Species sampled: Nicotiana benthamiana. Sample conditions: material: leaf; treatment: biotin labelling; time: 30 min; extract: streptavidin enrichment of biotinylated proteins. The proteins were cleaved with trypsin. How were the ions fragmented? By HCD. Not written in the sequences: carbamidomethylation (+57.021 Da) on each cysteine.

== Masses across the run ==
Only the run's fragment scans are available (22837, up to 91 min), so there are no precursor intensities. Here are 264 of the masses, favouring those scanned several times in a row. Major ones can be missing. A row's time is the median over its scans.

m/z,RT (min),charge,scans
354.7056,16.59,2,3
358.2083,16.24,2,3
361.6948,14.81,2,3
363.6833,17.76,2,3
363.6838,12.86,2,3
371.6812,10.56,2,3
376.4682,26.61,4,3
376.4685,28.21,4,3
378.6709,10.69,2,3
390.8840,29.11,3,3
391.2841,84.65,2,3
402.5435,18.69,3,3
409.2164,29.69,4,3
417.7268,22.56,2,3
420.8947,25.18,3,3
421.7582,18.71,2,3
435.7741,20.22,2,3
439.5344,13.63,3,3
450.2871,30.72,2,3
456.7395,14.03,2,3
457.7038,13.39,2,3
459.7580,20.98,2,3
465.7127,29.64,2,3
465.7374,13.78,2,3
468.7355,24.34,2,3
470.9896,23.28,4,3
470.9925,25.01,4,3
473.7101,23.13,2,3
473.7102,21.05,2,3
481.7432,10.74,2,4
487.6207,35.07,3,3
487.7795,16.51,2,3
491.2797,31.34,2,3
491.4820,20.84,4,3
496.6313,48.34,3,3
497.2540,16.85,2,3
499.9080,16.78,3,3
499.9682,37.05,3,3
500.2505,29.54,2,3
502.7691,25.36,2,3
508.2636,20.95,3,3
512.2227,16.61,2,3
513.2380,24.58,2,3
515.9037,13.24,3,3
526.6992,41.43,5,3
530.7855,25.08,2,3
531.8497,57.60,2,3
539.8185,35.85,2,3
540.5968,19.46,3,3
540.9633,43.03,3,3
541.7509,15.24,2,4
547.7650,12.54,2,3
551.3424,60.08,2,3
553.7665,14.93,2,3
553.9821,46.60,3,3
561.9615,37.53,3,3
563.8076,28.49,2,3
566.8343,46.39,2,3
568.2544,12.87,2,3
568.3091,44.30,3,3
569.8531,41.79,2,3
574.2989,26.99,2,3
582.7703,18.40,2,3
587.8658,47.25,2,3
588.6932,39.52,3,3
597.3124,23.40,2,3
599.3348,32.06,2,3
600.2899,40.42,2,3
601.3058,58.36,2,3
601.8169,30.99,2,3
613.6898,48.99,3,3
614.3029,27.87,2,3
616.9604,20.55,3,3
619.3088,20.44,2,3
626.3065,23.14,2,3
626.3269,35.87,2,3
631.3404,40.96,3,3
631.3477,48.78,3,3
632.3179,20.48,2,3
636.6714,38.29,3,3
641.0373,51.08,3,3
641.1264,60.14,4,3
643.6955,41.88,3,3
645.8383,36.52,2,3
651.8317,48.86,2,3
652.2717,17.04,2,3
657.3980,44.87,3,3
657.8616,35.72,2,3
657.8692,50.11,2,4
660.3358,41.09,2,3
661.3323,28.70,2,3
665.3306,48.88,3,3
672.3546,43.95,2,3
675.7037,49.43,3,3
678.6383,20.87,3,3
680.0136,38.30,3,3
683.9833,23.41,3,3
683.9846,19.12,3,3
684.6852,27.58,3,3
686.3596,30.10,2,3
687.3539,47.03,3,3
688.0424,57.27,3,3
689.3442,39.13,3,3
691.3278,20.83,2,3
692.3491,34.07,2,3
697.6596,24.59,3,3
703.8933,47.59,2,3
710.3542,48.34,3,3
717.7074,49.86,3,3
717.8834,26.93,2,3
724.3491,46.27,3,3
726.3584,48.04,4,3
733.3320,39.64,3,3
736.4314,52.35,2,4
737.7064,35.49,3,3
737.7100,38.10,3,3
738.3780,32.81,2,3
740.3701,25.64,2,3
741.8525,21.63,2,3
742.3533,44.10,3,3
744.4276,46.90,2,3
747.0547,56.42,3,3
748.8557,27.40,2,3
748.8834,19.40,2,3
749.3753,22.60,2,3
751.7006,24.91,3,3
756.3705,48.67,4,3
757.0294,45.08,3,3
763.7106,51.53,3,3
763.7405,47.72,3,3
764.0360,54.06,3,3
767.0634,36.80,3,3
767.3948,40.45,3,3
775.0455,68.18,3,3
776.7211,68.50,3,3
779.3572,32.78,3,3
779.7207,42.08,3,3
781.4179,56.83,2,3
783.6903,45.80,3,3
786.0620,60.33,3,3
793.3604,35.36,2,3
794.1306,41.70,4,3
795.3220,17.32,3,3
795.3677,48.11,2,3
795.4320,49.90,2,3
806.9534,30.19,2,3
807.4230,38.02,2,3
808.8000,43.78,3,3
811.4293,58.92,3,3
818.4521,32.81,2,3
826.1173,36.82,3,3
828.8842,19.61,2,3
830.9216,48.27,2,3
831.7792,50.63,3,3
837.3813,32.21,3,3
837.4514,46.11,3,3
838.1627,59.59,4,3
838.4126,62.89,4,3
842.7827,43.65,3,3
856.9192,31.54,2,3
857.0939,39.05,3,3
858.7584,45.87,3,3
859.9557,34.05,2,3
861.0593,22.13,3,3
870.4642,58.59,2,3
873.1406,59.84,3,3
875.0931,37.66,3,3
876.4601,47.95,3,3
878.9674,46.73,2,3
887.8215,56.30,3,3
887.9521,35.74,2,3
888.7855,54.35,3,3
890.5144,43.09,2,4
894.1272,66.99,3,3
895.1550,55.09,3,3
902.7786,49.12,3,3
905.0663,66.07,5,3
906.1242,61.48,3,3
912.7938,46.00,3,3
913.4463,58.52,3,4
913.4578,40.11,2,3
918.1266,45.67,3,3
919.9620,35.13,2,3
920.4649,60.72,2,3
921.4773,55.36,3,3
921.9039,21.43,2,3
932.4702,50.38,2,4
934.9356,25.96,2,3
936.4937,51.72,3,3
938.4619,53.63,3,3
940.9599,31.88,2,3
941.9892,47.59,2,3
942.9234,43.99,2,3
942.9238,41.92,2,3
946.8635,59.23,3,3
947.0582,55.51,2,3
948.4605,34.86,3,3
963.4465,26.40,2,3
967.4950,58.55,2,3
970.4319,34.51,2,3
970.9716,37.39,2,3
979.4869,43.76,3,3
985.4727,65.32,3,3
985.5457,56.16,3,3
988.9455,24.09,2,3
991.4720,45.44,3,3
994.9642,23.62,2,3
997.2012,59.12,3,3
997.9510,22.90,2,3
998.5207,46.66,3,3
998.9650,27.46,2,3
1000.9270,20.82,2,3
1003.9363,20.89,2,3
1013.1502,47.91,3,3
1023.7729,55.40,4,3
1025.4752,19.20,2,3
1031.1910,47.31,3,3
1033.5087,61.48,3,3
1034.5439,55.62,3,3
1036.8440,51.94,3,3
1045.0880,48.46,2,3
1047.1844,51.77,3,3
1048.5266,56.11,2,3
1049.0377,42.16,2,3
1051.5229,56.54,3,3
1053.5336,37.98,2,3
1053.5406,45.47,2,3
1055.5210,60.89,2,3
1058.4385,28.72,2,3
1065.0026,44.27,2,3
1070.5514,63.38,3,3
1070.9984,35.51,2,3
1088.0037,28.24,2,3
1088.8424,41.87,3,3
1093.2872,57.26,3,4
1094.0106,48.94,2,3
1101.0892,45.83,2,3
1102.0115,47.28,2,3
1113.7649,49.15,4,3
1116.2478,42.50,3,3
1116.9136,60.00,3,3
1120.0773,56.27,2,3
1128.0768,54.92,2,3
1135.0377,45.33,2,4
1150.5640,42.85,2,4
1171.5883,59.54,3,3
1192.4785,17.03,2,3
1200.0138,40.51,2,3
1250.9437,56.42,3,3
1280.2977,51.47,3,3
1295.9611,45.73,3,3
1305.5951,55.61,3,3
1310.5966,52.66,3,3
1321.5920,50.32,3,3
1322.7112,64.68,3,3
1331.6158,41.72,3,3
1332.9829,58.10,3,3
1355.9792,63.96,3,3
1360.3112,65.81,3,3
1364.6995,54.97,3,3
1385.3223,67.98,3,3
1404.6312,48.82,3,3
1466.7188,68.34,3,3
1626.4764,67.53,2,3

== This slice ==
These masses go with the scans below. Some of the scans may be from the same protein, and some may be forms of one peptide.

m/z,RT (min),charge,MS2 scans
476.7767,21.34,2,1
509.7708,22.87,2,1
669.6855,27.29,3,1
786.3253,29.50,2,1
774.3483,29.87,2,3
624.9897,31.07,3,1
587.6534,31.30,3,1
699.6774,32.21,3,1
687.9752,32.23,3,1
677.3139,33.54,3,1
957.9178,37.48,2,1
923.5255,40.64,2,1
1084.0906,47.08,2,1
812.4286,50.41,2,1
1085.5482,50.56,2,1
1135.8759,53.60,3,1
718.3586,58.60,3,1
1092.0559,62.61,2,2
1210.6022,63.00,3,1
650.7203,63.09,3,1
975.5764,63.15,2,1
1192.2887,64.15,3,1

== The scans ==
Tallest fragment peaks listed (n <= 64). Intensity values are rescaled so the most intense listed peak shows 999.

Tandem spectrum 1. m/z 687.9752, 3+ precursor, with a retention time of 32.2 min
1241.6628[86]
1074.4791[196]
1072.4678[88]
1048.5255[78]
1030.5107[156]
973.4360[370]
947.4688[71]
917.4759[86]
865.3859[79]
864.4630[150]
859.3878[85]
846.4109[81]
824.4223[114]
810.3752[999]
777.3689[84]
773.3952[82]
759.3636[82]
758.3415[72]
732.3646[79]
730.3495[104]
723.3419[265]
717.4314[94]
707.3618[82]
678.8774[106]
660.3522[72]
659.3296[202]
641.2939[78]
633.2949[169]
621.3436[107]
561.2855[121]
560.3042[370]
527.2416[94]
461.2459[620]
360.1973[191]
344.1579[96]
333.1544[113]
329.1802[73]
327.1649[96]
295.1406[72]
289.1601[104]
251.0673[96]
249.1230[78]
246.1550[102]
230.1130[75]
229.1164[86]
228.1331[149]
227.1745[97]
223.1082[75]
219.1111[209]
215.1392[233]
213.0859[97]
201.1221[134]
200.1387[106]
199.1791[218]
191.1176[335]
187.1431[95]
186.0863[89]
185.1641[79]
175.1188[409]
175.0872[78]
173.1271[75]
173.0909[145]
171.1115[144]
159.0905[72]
Top hit: AFNPTQAEETYSM[Dioxidation]VTANR (90%)
Annotation:
y7 810.38
y4 461.25
y1 175.12
y8 973.44
a2 191.12
y6 723.34
b2 219.11
y9 1074.48
y3 360.20
TA internal 173.09
VT internal 201.12
b3 333.15
b7 730.35
y2 289.16
SM[Dioxidation] internal 251.07
PTQ internal 327.16
PTQAE internal 527.24
AN internal 186.09
b8 859.39
y15++ 865.39
b6-H2O 641.29
TQ internal 230.11
VT-CO internal 173.13

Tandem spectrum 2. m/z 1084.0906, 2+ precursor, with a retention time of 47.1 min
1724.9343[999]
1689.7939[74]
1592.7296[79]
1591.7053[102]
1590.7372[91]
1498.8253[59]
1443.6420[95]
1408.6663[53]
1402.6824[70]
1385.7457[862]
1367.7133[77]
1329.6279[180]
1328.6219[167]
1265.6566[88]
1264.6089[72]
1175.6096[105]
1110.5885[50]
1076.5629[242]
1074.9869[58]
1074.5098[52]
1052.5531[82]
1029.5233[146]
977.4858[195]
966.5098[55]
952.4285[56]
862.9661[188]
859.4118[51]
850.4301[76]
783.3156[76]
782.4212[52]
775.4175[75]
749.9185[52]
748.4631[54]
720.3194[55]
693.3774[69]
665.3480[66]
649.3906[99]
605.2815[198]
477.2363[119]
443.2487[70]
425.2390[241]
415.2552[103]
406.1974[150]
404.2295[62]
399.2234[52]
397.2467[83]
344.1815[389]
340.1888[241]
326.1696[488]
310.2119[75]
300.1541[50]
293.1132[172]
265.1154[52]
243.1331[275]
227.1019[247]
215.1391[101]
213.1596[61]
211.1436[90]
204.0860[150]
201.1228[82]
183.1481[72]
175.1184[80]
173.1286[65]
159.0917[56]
Top hit: IETVPELPLVVSDSIEGIEK (90%)
Annotation:
y16 1724.93
y13 1385.75
b3-H2O 326.17
b3 344.18
b2 243.13
PE internal 227.10
b4-H2O 425.24
y16++ 862.97
y11 1175.61
a4 415.26
a2 215.14
PELPLV internal 649.39
LP internal 211.14
TV internal 201.12
y7 775.42
PLV internal 310.21
LP-CO internal 183.15
b4 443.25
y13++ 693.38
TV-CO internal 173.13
LV internal 213.16
y14 1498.83
b7 782.42
y14++ 749.92
IEG internal 300.15

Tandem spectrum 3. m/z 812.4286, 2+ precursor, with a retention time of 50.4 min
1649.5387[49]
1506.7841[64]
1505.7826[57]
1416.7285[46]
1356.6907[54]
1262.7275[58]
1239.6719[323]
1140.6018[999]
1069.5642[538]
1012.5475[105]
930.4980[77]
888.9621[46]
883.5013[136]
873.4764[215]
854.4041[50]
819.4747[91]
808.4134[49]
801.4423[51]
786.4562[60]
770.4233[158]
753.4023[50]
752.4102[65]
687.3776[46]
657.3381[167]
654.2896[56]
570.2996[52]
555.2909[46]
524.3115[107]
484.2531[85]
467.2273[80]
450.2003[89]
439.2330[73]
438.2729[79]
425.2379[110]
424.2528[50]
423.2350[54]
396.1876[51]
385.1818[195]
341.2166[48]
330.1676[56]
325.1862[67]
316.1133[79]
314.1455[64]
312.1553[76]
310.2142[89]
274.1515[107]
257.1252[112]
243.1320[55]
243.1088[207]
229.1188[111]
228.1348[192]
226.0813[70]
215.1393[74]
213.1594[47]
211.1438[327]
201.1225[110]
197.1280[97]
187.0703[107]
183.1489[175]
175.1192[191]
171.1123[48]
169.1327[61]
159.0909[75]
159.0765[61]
Top hit: AANQVAGEILSFFTR (99%)
Annotation:
y10 1140.60
y9 1069.56
y11 1239.67
NQ internal 243.11
b4 385.18
QV internal 228.13
y1 175.12
y5 657.34
y6 770.42
y7 883.50
b3 257.13
LS internal 201.12
GE internal 187.07
y8 1012.55
b5 484.25
b5-NH3 467.23
EI-CO internal 215.14
y6-H2O 752.41
ANQ internal 314.15
GE-CO internal 159.08
EI internal 243.13
y3 423.24
y4 570.30
y6-NH3 753.40
VA internal 171.11
b6 555.29

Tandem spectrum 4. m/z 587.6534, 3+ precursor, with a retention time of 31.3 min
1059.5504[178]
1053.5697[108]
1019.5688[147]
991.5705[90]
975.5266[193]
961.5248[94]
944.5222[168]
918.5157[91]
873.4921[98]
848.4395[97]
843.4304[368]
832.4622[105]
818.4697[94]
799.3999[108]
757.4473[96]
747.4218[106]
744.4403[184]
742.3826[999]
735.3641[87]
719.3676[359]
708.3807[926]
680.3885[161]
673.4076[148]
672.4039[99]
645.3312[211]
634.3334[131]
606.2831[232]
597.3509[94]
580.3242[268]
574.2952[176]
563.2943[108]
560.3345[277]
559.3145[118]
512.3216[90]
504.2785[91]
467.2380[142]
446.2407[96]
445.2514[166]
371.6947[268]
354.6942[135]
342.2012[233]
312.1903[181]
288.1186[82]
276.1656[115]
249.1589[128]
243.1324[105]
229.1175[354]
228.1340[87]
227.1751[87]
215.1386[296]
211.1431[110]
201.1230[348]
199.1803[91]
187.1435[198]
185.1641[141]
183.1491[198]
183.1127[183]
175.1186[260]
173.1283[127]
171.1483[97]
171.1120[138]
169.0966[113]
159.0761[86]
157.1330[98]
Top hit: RFYLQPLTPAEAAQR (99%)
Annotation:
y7 742.38
b5 708.38
y8 843.43
b4 580.32
y7++ 371.69
y1 175.12
y6 645.33
PLT internal 312.19
y5 574.30
y4 445.25
a5 680.39
b8 1019.57
b3 467.24
b5++ 354.69
b4-NH3 563.29
y10 1053.57
b7 918.52
a8 991.57

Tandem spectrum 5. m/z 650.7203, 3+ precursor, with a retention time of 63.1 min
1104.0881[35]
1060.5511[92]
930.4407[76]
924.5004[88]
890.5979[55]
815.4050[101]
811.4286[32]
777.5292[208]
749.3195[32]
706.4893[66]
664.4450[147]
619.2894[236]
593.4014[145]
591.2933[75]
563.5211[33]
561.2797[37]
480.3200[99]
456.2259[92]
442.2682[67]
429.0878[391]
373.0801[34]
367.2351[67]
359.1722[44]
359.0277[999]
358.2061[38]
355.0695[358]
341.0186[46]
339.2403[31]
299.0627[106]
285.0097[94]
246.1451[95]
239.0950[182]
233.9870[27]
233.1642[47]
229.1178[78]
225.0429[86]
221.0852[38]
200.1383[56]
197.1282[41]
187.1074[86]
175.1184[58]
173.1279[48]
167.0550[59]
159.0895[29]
Top hit: IPLGVILAIPPFNYPVNL (90%)
Annotation:
b8 777.53
b6 593.40
b5 480.32
y2 246.15
y9 1060.55
y2-NH3 229.12
y4 442.27
b7 706.49

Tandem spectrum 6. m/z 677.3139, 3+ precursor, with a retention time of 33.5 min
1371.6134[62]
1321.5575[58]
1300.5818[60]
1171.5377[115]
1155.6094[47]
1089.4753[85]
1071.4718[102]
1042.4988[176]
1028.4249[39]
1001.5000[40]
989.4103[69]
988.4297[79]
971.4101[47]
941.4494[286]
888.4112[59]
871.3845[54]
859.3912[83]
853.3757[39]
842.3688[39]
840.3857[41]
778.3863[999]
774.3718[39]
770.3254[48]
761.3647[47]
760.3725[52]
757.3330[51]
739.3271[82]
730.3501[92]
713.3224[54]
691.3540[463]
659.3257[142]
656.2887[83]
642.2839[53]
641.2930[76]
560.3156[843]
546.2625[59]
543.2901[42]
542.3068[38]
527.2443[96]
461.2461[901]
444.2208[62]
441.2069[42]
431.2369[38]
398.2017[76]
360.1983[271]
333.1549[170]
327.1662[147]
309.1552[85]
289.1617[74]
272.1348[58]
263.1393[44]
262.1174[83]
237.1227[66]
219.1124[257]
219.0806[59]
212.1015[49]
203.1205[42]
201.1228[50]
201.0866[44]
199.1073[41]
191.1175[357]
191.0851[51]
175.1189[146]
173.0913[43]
Against scan 1, the neutral mass is about 31.98 Da lighter. Recurring here: scan 1's b2, b3, b7, b8, y1, y2, y3 and y4. Shifted by that mass: scan 1's y6 to 691.35, y7 to 778.39, y8 to 941.45, y9 to 1042.50.
Top hit: AFNPTQAEETYSMVTANR (99%)
Annotation:
y7 778.39
y4 461.25
y5 560.32
y6 691.35
a2 191.12
y8 941.45
y3 360.20
b2 219.11
y9 1042.50
b3 333.15
PTQ internal 327.17
y1 175.12
y10 1171.54
b10-H2O 1071.47
PTQAE internal 527.24
b7 730.35
PTQ-H2O internal 309.16
b10 1089.48
FN internal 262.12
PTQAEE internal 656.29
b8 859.39
b9 988.43
PTQA internal 398.20
y2 289.16
y12 1371.61
y4-NH3 444.22
y11 1300.58
SM internal 219.08
y2-NH3 272.13
b12-H2O 1321.56
b7-NH3 713.32
b6-NH3 642.28
y7-H2O 760.37
SM-CO internal 191.09
VT internal 201.12
NP internal 212.10
b9-NH3 971.41
y7-NH3 761.36
AE internal 201.09
TA internal 173.09
NPTQ internal 441.21
y5-NH3 543.29
y15-H2O++ 840.39
PT internal 199.11
b8-NH3 842.37
y5-H2O 542.31
Probably co-isolated: KGNM[Oxidation]CCLFINDLDAGAGR/3 at m/z 676.64, with y5 431.24, y6 546.26, y8 774.37, y9 888.41, y10 1001.50

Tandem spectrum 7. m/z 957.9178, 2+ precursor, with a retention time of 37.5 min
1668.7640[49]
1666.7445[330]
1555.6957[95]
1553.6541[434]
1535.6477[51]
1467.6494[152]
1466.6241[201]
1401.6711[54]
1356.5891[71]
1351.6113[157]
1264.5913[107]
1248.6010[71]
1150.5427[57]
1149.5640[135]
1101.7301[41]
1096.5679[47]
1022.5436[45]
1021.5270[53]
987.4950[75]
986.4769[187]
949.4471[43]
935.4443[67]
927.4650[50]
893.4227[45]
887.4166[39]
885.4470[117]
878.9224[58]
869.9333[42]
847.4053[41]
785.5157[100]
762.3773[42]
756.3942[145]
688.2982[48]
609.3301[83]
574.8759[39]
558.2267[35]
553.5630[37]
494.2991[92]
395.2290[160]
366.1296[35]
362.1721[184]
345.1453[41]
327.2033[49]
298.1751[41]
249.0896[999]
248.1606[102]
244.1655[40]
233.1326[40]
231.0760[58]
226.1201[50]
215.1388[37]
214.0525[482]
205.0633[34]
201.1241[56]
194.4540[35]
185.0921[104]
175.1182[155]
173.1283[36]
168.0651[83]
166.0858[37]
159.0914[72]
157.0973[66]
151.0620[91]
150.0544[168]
Top hit: TM[Oxidation]ISDSDYTEFDVFTK (99%)
Annotation:
b2 249.09
y13 1553.65
y14 1666.74
y12 1466.62
y8 986.48
b3 362.17
y3 395.23
y11 1351.61
y6 756.39
y9 1149.56
y7 885.45
y10 1264.59
b2-CH4SO 185.09
y2 248.16
y4 494.30
y5 609.33
b2-H2O 231.08
IS internal 201.12
y13-H2O 1535.65
b3-CH4SO 298.18
IS-CO internal 173.13
SDY internal 366.13

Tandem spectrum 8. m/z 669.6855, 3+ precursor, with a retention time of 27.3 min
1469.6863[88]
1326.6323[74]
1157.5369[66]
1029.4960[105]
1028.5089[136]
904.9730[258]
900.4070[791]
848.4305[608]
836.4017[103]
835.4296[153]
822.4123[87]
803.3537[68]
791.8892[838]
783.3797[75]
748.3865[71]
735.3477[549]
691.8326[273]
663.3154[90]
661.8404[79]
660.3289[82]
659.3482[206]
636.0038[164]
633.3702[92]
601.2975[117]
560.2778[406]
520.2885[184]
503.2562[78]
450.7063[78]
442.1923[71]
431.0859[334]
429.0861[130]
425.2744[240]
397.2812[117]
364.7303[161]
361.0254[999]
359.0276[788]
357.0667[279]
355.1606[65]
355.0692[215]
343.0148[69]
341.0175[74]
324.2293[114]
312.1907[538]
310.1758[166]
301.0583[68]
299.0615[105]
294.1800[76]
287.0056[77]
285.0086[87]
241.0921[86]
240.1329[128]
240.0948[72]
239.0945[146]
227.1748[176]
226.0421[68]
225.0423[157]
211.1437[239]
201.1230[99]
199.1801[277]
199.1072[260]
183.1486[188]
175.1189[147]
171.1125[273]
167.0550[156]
Top hit: TPLIISGPAEKPSDQYYK (99%)
Annotation:
y14++ 791.89
y7 900.41
y15++ 848.43
y13++ 735.35
b3 312.19
LI-CO internal 199.18
y12++ 691.83
a2 171.11
b2 199.11
y16++ 904.97
b4 425.27
PL internal 211.14
PL-CO internal 183.15
LI internal 227.17
y2 310.18
y17+++ 636.00
y8 1028.51
y4 601.30
a4 397.28
PLI internal 324.23
IS internal 201.12
y11++ 663.32
y13 1469.69
y7++ 450.71
b3-H2O 294.18
y14-NH3++ 783.38
y7-NH3++ 442.19
y6 803.35
y9 1157.54
GPAE internal 355.16

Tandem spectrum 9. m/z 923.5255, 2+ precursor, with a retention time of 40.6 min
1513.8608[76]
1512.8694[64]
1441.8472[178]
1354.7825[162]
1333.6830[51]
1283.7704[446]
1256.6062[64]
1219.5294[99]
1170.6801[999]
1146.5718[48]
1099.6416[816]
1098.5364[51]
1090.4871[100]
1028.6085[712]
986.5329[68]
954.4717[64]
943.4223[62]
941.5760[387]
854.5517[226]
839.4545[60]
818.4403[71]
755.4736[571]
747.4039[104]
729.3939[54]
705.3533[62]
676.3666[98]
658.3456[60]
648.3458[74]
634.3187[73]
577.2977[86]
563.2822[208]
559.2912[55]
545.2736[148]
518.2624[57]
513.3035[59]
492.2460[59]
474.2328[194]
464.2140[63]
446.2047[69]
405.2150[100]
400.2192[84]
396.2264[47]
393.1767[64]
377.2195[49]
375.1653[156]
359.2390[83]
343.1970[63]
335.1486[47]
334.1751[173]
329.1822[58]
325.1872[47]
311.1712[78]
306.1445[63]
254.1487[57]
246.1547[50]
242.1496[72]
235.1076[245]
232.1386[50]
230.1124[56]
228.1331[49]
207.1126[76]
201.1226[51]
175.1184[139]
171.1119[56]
Top hit: YAVASAIAASSVPSLVLAR (99%)
Annotation:
y12 1170.68
y11 1099.64
y10 1028.61
y7 755.47
y13 1283.77
y9 941.58
b2 235.11
y8 854.55
b6 563.28
b5-H2O 474.23
y15 1441.85
b3 334.18
b6-H2O 545.27
y1 175.12
b8 747.40
b4 405.22
b7 676.37
y3 359.24
a2 207.11
y16 isotope 1513.86
AVA internal 242.15
b9 818.44
y16 1512.87
ASAI internal 343.20
b7-H2O 658.35
b5 492.25
AVAS internal 329.18
AV internal 171.11
ASA internal 230.11
b8-H2O 729.39
SL internal 201.12
y2 246.15
a4 377.22

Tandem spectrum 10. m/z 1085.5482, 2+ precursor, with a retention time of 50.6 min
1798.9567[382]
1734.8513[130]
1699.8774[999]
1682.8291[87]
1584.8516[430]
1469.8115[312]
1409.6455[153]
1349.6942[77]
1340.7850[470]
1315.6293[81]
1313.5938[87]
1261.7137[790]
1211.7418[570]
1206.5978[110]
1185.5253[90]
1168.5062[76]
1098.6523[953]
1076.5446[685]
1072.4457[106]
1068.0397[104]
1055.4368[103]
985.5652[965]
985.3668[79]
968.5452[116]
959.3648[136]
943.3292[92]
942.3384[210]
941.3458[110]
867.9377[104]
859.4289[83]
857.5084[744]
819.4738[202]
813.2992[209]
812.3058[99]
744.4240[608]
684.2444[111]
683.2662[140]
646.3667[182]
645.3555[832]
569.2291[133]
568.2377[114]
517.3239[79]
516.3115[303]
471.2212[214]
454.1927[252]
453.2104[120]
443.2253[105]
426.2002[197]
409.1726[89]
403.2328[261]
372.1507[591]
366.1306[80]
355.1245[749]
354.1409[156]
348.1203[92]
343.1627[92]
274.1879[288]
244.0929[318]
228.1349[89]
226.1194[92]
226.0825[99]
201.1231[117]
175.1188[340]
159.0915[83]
Top hit: QDQVDDEELLQLVELEVR (99%)
Annotation:
y14 1699.88
y8 985.57
y9 1098.65
y5 645.36
b3-NH3 355.12
y7 857.51
precursor-H2O++ 1076.54
y6 744.42
b3 372.15
y10 1211.74
y11 1340.79
y13 1584.85
y15 1798.96
y1 175.12
b2 244.09
y12 1469.81
y4 516.31
y2 274.19
y3 403.23
b4-NH3 454.19
b4 471.22
b8-NH3 942.34
b7-NH3 813.30
b3-H2O 354.14
b12-NH3 1409.65
b6-H2O 683.27
b8 959.36
b5-NH3 569.23
b4-H2O 453.21
y8-NH3 968.55
b5-H2O 568.24
b6-NH3 684.24
b8-H2O 941.35
b9 1072.45
a4 443.23
b2-H2O 226.08
b7-H2O 812.31
DQV internal 343.16
b10 1185.53
QV internal 228.13
y14-NH3 1682.83
b11 1313.59
b10-NH3 1168.51

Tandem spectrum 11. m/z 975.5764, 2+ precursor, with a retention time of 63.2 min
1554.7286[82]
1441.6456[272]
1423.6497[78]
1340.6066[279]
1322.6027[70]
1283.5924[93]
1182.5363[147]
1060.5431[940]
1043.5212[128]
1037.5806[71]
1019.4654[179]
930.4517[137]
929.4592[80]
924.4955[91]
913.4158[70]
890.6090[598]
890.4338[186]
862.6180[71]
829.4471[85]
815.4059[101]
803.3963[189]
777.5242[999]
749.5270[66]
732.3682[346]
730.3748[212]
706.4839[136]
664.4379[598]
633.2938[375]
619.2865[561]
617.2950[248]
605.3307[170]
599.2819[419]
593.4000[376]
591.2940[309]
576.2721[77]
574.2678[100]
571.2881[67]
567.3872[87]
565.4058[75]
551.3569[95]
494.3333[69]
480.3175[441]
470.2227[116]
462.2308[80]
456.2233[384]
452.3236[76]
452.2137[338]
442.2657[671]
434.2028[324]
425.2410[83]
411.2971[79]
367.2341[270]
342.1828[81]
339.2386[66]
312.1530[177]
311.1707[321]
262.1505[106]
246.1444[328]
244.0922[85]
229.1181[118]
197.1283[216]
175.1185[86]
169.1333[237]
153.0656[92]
Same neutral mass as scan 5, at another charge and at about the same time. Shared peaks include that scan's b5, b6, b7, b8, y2, y4 and y9.
Top hit: IPLGVILAIPPFNYPVNL (90%)
Annotation:
b8 777.52
y9 1060.54
y4 442.27
b9 890.61
PPFNY internal 619.29
b5 480.32
PPFN internal 456.22
b6 593.40
y2 246.14
PVN internal 311.17
PLGV internal 367.23
y5 605.33
b7 706.48
y9-NH3 1043.52
y2-NH3 229.12
y4-NH3 425.24
PPF internal 342.18
ILAI internal 411.30
a5 452.32
a6 565.41
a8 749.53

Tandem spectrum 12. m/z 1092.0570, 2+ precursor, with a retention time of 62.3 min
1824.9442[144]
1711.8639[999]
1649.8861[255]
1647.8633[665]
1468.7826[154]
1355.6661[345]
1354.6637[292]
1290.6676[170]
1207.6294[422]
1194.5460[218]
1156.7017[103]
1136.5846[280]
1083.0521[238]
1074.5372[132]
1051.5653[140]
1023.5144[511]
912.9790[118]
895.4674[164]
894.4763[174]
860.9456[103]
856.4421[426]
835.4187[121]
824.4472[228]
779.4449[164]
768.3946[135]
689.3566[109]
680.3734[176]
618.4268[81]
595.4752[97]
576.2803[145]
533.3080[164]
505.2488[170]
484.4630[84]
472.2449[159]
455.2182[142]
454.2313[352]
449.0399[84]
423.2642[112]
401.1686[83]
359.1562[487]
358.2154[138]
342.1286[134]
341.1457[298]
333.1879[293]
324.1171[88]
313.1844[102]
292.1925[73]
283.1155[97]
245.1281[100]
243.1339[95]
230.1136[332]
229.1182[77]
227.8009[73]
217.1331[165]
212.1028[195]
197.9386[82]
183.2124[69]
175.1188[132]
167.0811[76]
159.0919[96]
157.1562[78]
Top hit: QTELPFLM[Oxidation]AIEDVFSITGR (99%)
Annotation:
y15 1711.86
y9 1023.51
b3 359.16
y15++ 856.44
y11 1207.63
b4-H2O 454.23
y12 isotope 1355.67
b2 230.11
b3-H2O 341.15
y3 333.19
y12 1354.66
y10 1136.58
precursor-H2O++ 1083.05
b2-H2O 212.10
y6 680.37
y8 894.48
PFLM[Oxidation] internal 505.25
y12-CH4SO 1290.67
PF-CO internal 217.13
y5 533.31
y7 779.44
b4 472.24
y16 1824.94
b4-NH3 455.22
LPF internal 358.22
b3-NH3 342.13
y1 175.12
y16++ 912.98
PF internal 245.13
EL internal 243.13

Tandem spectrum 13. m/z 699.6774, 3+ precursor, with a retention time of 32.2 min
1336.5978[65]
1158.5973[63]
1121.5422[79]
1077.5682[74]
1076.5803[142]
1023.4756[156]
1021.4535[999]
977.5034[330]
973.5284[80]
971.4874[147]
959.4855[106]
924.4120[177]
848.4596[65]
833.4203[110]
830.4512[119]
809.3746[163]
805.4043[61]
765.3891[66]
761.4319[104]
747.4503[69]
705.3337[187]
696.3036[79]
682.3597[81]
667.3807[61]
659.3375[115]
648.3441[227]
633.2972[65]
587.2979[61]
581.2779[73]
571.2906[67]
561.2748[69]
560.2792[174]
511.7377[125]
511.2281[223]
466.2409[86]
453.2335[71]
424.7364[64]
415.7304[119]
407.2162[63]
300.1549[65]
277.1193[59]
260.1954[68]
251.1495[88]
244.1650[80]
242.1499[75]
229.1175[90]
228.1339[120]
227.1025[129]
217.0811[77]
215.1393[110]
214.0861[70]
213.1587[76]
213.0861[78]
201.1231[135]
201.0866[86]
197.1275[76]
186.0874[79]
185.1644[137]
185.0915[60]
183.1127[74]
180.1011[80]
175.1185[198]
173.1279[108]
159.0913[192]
Top hit: HLPVSNISEVPDLDDQYR (99%)
Annotation:
y8 1021.45
b9 977.50
b6 648.34
y8++ 511.23
y1 175.12
y7 924.41
y6 809.37
y17-H2O++ 971.49
b10 1076.58
IS internal 201.12
NI internal 228.13
b8-H2O 830.45
b8-H2O++ 415.73
IS-CO internal 173.13
b9-H2O 959.49
b7 761.43
EV internal 229.12
b2 251.15
y3 466.24
y5 696.30
PD internal 213.09
SE internal 217.08
PV internal 197.13
IS-H2O internal 183.11
y11 1336.60
b8 848.46
b8++ 424.74
PD-CO internal 185.09

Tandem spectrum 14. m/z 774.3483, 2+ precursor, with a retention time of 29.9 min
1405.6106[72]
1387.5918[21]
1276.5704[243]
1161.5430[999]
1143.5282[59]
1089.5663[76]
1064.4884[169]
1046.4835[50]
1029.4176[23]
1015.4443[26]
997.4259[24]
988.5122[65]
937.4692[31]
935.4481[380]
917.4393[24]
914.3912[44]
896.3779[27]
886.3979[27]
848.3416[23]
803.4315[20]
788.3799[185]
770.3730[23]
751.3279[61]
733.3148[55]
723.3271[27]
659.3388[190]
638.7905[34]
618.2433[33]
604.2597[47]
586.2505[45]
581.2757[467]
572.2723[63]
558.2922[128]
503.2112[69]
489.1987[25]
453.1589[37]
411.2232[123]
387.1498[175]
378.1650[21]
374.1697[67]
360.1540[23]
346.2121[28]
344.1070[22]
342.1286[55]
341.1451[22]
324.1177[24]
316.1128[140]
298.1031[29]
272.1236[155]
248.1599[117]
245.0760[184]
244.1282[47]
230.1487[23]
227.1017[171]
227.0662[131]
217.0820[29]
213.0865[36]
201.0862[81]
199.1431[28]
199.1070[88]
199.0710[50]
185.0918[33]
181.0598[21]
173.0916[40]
Top hit: AAEDPEFETFYTK (99%)
Annotation:
y9 1161.54
y9++ 581.28
y7 935.45
y10 1276.57
y5 659.34
y6 788.38
ED internal 245.08
b4 387.15
PE internal 227.10
y8 1064.49
b3 272.12
AED internal 316.11
ED-H2O internal 227.07
y4 558.29
y3 411.22
y2 248.16
PE-CO internal 199.11
AE internal 201.09
y11 1405.61
PEFE internal 503.21
PEF internal 374.17
y9-H2O++ 572.27
PEFETF internal 751.33
y9-H2O 1143.53
EDP internal 342.13
y8-H2O 1046.48
a3 244.13
PEFET internal 604.26
AE-CO internal 173.09
DP internal 213.09
y10++ 638.79
DP-CO internal 185.09
ED-CO internal 217.08
AED-H2O internal 298.10
DPEF internal 489.20
y7-H2O 917.44
EDP-H2O internal 324.12
FET-H2O internal 360.15
y6-H2O 770.37
y2-H2O 230.15
FET internal 378.17
y11-H2O 1387.59

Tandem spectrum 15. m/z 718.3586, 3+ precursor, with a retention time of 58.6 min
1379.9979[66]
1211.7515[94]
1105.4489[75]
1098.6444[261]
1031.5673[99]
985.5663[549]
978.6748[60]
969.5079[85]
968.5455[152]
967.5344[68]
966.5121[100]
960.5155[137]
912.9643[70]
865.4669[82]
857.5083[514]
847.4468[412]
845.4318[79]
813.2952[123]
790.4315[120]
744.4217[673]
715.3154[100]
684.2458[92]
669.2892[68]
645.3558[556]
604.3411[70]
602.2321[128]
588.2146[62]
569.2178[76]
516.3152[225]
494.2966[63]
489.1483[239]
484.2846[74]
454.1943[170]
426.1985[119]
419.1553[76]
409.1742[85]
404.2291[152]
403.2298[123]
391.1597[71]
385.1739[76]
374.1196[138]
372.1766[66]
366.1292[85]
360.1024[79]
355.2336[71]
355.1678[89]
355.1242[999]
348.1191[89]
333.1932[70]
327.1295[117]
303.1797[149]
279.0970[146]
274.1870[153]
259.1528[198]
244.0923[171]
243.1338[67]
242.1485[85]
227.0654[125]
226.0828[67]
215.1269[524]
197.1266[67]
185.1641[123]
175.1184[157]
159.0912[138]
Compared with scan 10, the neutral mass is about 17.03 Da lighter. Recurring here: that scan's y3, y4, y5, y6, y7, y8, y9 and y10. Shifted by that mass: scan 10's b2 to 227.07, b3 to 355.12, b4 to 454.19.
Top hit: [Gln->pyro-Glu]-QDQVDDEELLQLVELEVR (99%)
Annotation:
b3 355.12
y6 744.42
y5 645.36
y8 985.57
y7 857.51
y9 1098.64
DDEE internal 489.15
y4 516.32
DQ internal 244.09
b4 454.19
y1 175.12
y2 274.19
y8-NH3 968.55
DEE internal 374.12
b2 227.07
y3 403.23
b7 813.30
a4 426.20
a3 327.13
y10 1211.75
b6 684.25
LQ internal 242.15
DDE internal 360.10
b5 569.22
y8-H2O++ 484.28
LLQ internal 355.23
EL internal 243.13
EEL internal 372.18

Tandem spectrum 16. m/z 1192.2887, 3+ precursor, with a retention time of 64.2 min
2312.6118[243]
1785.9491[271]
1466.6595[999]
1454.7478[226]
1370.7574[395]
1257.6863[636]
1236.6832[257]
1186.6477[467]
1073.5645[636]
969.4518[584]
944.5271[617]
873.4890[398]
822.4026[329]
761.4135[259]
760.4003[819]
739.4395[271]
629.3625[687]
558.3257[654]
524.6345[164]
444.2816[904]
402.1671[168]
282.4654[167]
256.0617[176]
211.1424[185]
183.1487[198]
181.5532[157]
Top hit: ELLSSYEFPGDDIPIISGSALLALEALMANPSIK (90%)
Annotation:
b13 1466.66
y4 444.28
y7 760.40
y6 629.36
y5 558.33
y12 1257.69
y10 1073.56
y9 944.53
b8 969.45
y11 1186.65
y8 873.49
y13 1370.76
b7 822.40
y18 1785.95
IP-CO internal 183.15
IP internal 211.14

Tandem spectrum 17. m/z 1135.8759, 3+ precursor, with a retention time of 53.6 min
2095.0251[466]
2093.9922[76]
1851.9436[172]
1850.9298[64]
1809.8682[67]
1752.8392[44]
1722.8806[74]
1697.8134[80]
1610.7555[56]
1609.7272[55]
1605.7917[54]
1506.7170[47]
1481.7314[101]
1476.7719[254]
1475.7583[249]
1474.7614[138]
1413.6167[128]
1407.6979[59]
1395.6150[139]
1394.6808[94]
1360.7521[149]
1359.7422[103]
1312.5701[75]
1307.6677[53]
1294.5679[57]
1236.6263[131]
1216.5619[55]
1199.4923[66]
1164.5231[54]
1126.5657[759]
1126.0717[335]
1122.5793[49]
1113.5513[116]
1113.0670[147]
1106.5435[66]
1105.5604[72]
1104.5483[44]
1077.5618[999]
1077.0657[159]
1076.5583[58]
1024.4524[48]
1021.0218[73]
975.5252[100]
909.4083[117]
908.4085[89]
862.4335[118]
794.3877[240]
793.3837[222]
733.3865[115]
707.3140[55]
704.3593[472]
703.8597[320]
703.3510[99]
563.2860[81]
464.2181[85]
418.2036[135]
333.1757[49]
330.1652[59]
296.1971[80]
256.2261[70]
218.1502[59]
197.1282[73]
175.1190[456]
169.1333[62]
Top hit: LTVGPPEDDCDITPVVSESSANFIEGLVMDAK (99%)
Annotation:
b13-H2O 1395.62
y11 1236.63
b13 1413.62
y8 862.43
y7 733.39
y14 1481.73
y9 975.53
y13 1394.68
y4 464.22
y5 563.29
b3-H2O 296.20
y16 1697.81
b12 1312.57
b2-H2O 197.13
y10-NH3 1105.56
b11 1199.49
DIT internal 330.17
y2 218.15
b12-H2O 1294.57
y15 1610.76
b15 1609.73
y12 1307.67
y10 1122.58
y3 333.18

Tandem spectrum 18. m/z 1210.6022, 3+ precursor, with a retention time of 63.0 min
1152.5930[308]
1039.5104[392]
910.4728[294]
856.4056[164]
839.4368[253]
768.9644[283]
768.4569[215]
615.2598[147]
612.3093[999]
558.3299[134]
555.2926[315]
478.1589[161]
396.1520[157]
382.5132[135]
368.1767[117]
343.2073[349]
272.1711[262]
Top hit: ALEADDLQSLLIEYAELTM[Oxidation]NDILEANIGPDAPR (90%)
Annotation:
y6 612.31
y10 1039.51
y3 343.21
y5 555.29
y11 1152.59
y9 910.47
y2 272.17
y8 839.44
b8 856.41
TM[Oxidation]ND internal 478.16
b6 615.26

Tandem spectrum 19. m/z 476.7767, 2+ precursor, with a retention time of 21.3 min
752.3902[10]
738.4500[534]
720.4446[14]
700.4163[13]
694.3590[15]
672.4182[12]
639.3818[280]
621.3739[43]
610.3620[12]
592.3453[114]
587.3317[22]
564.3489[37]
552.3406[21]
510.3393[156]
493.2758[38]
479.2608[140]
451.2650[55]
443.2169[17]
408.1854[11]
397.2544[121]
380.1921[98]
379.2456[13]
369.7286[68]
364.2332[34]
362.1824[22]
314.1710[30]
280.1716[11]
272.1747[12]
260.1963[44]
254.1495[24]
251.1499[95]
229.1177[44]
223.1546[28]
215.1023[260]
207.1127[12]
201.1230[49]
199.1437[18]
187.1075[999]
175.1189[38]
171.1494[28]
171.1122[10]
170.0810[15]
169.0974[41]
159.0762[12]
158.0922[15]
Top hit: DVVELHLK (99%)
Annotation:
a2 187.11
y6 738.45
y5 639.38
b2 215.10
y4 510.34
VELH internal 479.26
y3 397.25
ELH internal 380.19
LH internal 251.15
y6++ 369.73
VE-CO internal 201.12
VE internal 229.12
y2 260.20
y5-H2O 621.37
ELHL internal 493.28
LHL internal 364.23
b3 314.17
LH-CO internal 223.15
VV-CO internal 171.15
ELH-H2O internal 362.18
VV internal 199.14
b4 443.22
y6-H2O 720.44
y3-H2O 379.25

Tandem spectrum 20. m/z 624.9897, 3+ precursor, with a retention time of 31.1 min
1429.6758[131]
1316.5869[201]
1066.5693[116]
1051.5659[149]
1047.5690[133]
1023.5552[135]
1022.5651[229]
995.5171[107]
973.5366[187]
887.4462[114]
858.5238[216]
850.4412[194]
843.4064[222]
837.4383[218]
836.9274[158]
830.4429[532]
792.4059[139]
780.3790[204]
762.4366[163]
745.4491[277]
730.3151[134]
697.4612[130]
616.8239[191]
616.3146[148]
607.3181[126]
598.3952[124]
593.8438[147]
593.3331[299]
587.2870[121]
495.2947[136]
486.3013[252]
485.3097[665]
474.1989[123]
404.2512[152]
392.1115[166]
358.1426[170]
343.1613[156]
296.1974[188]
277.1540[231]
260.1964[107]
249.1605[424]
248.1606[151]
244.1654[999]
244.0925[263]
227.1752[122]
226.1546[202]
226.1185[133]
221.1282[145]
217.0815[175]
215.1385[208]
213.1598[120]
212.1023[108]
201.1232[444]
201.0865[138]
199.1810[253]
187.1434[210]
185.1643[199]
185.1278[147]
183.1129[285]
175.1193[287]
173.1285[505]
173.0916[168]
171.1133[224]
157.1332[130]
Top hit: VTLYQDSHVPDNFIPK (90%)
Annotation:
y2 244.17
y7 830.44
a2 173.13
b2 201.12
b2-H2O 183.11
y13++ 780.38
y2-H2O 226.15
b3-H2O 296.20
y14++ 836.93
PDNF internal 474.20
PDNFI internal 587.29
y9 1066.57
y15++ 887.45

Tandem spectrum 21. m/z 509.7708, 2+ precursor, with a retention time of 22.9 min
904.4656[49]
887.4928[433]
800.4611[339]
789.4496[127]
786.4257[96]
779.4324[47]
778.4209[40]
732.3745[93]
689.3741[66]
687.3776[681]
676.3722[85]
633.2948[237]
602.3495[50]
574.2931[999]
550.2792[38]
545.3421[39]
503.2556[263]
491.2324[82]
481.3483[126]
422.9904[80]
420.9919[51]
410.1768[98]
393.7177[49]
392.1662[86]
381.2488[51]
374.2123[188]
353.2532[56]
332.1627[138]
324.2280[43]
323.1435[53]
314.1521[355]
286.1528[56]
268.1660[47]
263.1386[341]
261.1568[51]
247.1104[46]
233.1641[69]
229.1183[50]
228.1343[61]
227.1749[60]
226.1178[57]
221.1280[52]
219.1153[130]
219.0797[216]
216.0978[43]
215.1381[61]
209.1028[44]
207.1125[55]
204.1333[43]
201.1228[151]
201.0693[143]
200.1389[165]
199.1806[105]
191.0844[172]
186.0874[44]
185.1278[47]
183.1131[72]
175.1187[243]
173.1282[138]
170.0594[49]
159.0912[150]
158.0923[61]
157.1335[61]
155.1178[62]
Top hit: MSLLAEAQR (99%)
Annotation:
y5 574.29
y6 687.38
y8 887.49
b3-H2O 314.15
y7 800.46
y4 503.26
y1 175.12
b2 219.08
y3 374.21
a2 191.08
SL internal 201.12
b2-H2O 201.07
SL-CO internal 173.13
b3 332.16
LL-CO internal 199.18
SL-H2O internal 183.11
LA-CO internal 157.13
y1-NH3 158.09
LL internal 227.17
y2-NH3 286.15
LA internal 185.13

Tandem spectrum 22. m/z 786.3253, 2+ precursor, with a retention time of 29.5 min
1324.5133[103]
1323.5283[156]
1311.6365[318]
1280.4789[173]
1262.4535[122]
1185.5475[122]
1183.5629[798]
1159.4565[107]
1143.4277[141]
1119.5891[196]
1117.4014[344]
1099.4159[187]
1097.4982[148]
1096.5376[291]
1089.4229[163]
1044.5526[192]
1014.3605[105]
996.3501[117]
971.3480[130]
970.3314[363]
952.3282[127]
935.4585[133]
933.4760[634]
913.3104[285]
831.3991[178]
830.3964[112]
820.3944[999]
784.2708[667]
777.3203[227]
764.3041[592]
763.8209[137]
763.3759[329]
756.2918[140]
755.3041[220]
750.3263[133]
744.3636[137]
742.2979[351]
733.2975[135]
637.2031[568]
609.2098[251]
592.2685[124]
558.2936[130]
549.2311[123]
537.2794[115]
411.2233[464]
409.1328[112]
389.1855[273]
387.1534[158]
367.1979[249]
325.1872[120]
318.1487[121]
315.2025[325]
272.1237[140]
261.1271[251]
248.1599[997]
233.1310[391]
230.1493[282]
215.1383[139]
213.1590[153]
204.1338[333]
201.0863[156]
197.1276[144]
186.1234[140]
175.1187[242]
Against scan 14, the neutral mass is about 23.95 Da heavier. Shared peaks include scan 14's b3, b4, y2, y3 and y4.
Top hit: AAEDPEFETFYTK with an aluminium ion in place of three protons (+23.958 Da) (unlocalised) (90%)
Annotation:
y2 248.16
b7 784.27
b6 637.20
y3 411.22
y12-NH3++ 742.30
b8 913.31
y2-H2O 230.15
a6 609.21
precursor-H2O++ 777.32
b4 387.15
b10-H2O 1143.43
b3 272.12
y4 558.29
b9-H2O 996.35
b9 1014.36

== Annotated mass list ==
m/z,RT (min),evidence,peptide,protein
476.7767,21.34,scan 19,DVVELHLK,Biotin carboxyl carrier protein of acetyl-CoA carboxylase (A0A1U7UYW6)
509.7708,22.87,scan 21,MSLLAEAQR,60S ribosomal protein L4-1-like (A0A1U7YQQ1)
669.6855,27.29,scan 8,TPLIISGPAEKPSDQYYK,Protein translocase subunit SecA (A0A1S4D963)
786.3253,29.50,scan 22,"AAEDPEFETFYTK and an aluminium ion in place of three protons (+23.958 Da), position not fixed by the fragments",psbD
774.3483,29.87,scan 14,AAEDPEFETFYTK,psbD
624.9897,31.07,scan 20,VTLYQDSHVPDNFIPK,Phospholipase D (A0A1S3YUZ2)
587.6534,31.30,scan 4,RFYLQPLTPAEAAQR,16 kDa subunit of oxygen evolving system of photosystem II (A0A1U7XQ53)
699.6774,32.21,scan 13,HLPVSNISEVPDLDDQYR,aminocyclopropanecarboxylate oxidase (A0A1S3X0H7)
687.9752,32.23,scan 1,AFNPTQAEETYSM[Dioxidation]VTANR,psbD
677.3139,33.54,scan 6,AFNPTQAEETYSMVTANR,psbD
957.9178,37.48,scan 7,TM[Oxidation]ISDSDYTEFDVFTK,60S ribosomal protein L4-1-like (A0A1U7YQQ1)
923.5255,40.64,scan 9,YAVASAIAASSVPSLVLAR,a variant or close relative of 60S ribosomal protein L4-1-like (A0A1U7YQQ1)
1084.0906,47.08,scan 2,IETVPELPLVVSDSIEGIEK,a variant or close relative of 60S ribosomal protein L4-1-like (A0A1U7YQQ1)
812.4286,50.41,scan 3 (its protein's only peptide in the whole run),AANQVAGEILSFFTR,Uncharacterized protein LOC104224012 (A0A1U7W5H6) (rests on one peptide)
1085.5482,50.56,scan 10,QDQVDDEELLQLVELEVR,TUFA
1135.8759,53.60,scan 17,LTVGPPEDDCDITPVVSESSANFIEGLVMDAK,NADP-dependent glyceraldehyde-3-phosphate dehydrogenase (A0A1U7Y831)
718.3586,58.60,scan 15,[Gln->pyro-Glu]-QDQVDDEELLQLVELEVR,TUFA
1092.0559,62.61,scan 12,QTELPFLM[Oxidation]AIEDVFSITGR,TUFA (or a close relative)
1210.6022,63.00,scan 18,ALEADDLQSLLIEYAELTM[Oxidation]NDILEANIGPDAPR,Protein translocase subunit SecA (A0A1S4D963)
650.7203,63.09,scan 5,IPLGVILAIPPFNYPVNL,NADP-dependent glyceraldehyde-3-phosphate dehydrogenase (A0A1U7Y831)
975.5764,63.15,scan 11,IPLGVILAIPPFNYPVNL,NADP-dependent glyceraldehyde-3-phosphate dehydrogenase (A0A1U7Y831)
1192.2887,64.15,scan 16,ELLSSYEFPGDDIPIISGSALLALEALMANPSIK,TUFA

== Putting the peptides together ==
- Scans 1, 6, 14 and 22: 2 peptides of Photosystem II D2 protein (psbD, Q3C1I4, Nicotiana sylvestris). These scans cover residues 235-252 and 306-318 of its 353 residues.
- Scans 2, 7, 9 and 21: 4 peptides of 60S ribosomal protein L4-1-like (LOC104247289, A0A1U7YQQ1, Nicotiana sylvestris) or of its close relatives.
- Scans 5, 11 and 17: 2 peptides of NADP-dependent glyceraldehyde-3-phosphate dehydrogenase (LOC104246220, A0A1U7Y831, Nicotiana sylvestris). These scans cover residues 157-174 and 325-356 of its 496 residues.
- Scans 8 and 18: 2 peptides of Protein translocase subunit SecA (LOC107827375, A0A1S4D963, Nicotiana tabacum). These scans cover residues 302-319 and 819-851 of its 1028 residues.
- Scans 10, 12, 15 and 16: 3 peptides of Elongation factor TuA, chloroplastic (TUFA, Q40450, Nicotiana sylvestris). These scans cover residues 207-258 and 285-303 of its 478 residues. 1 of the peptides could also come from a close relative.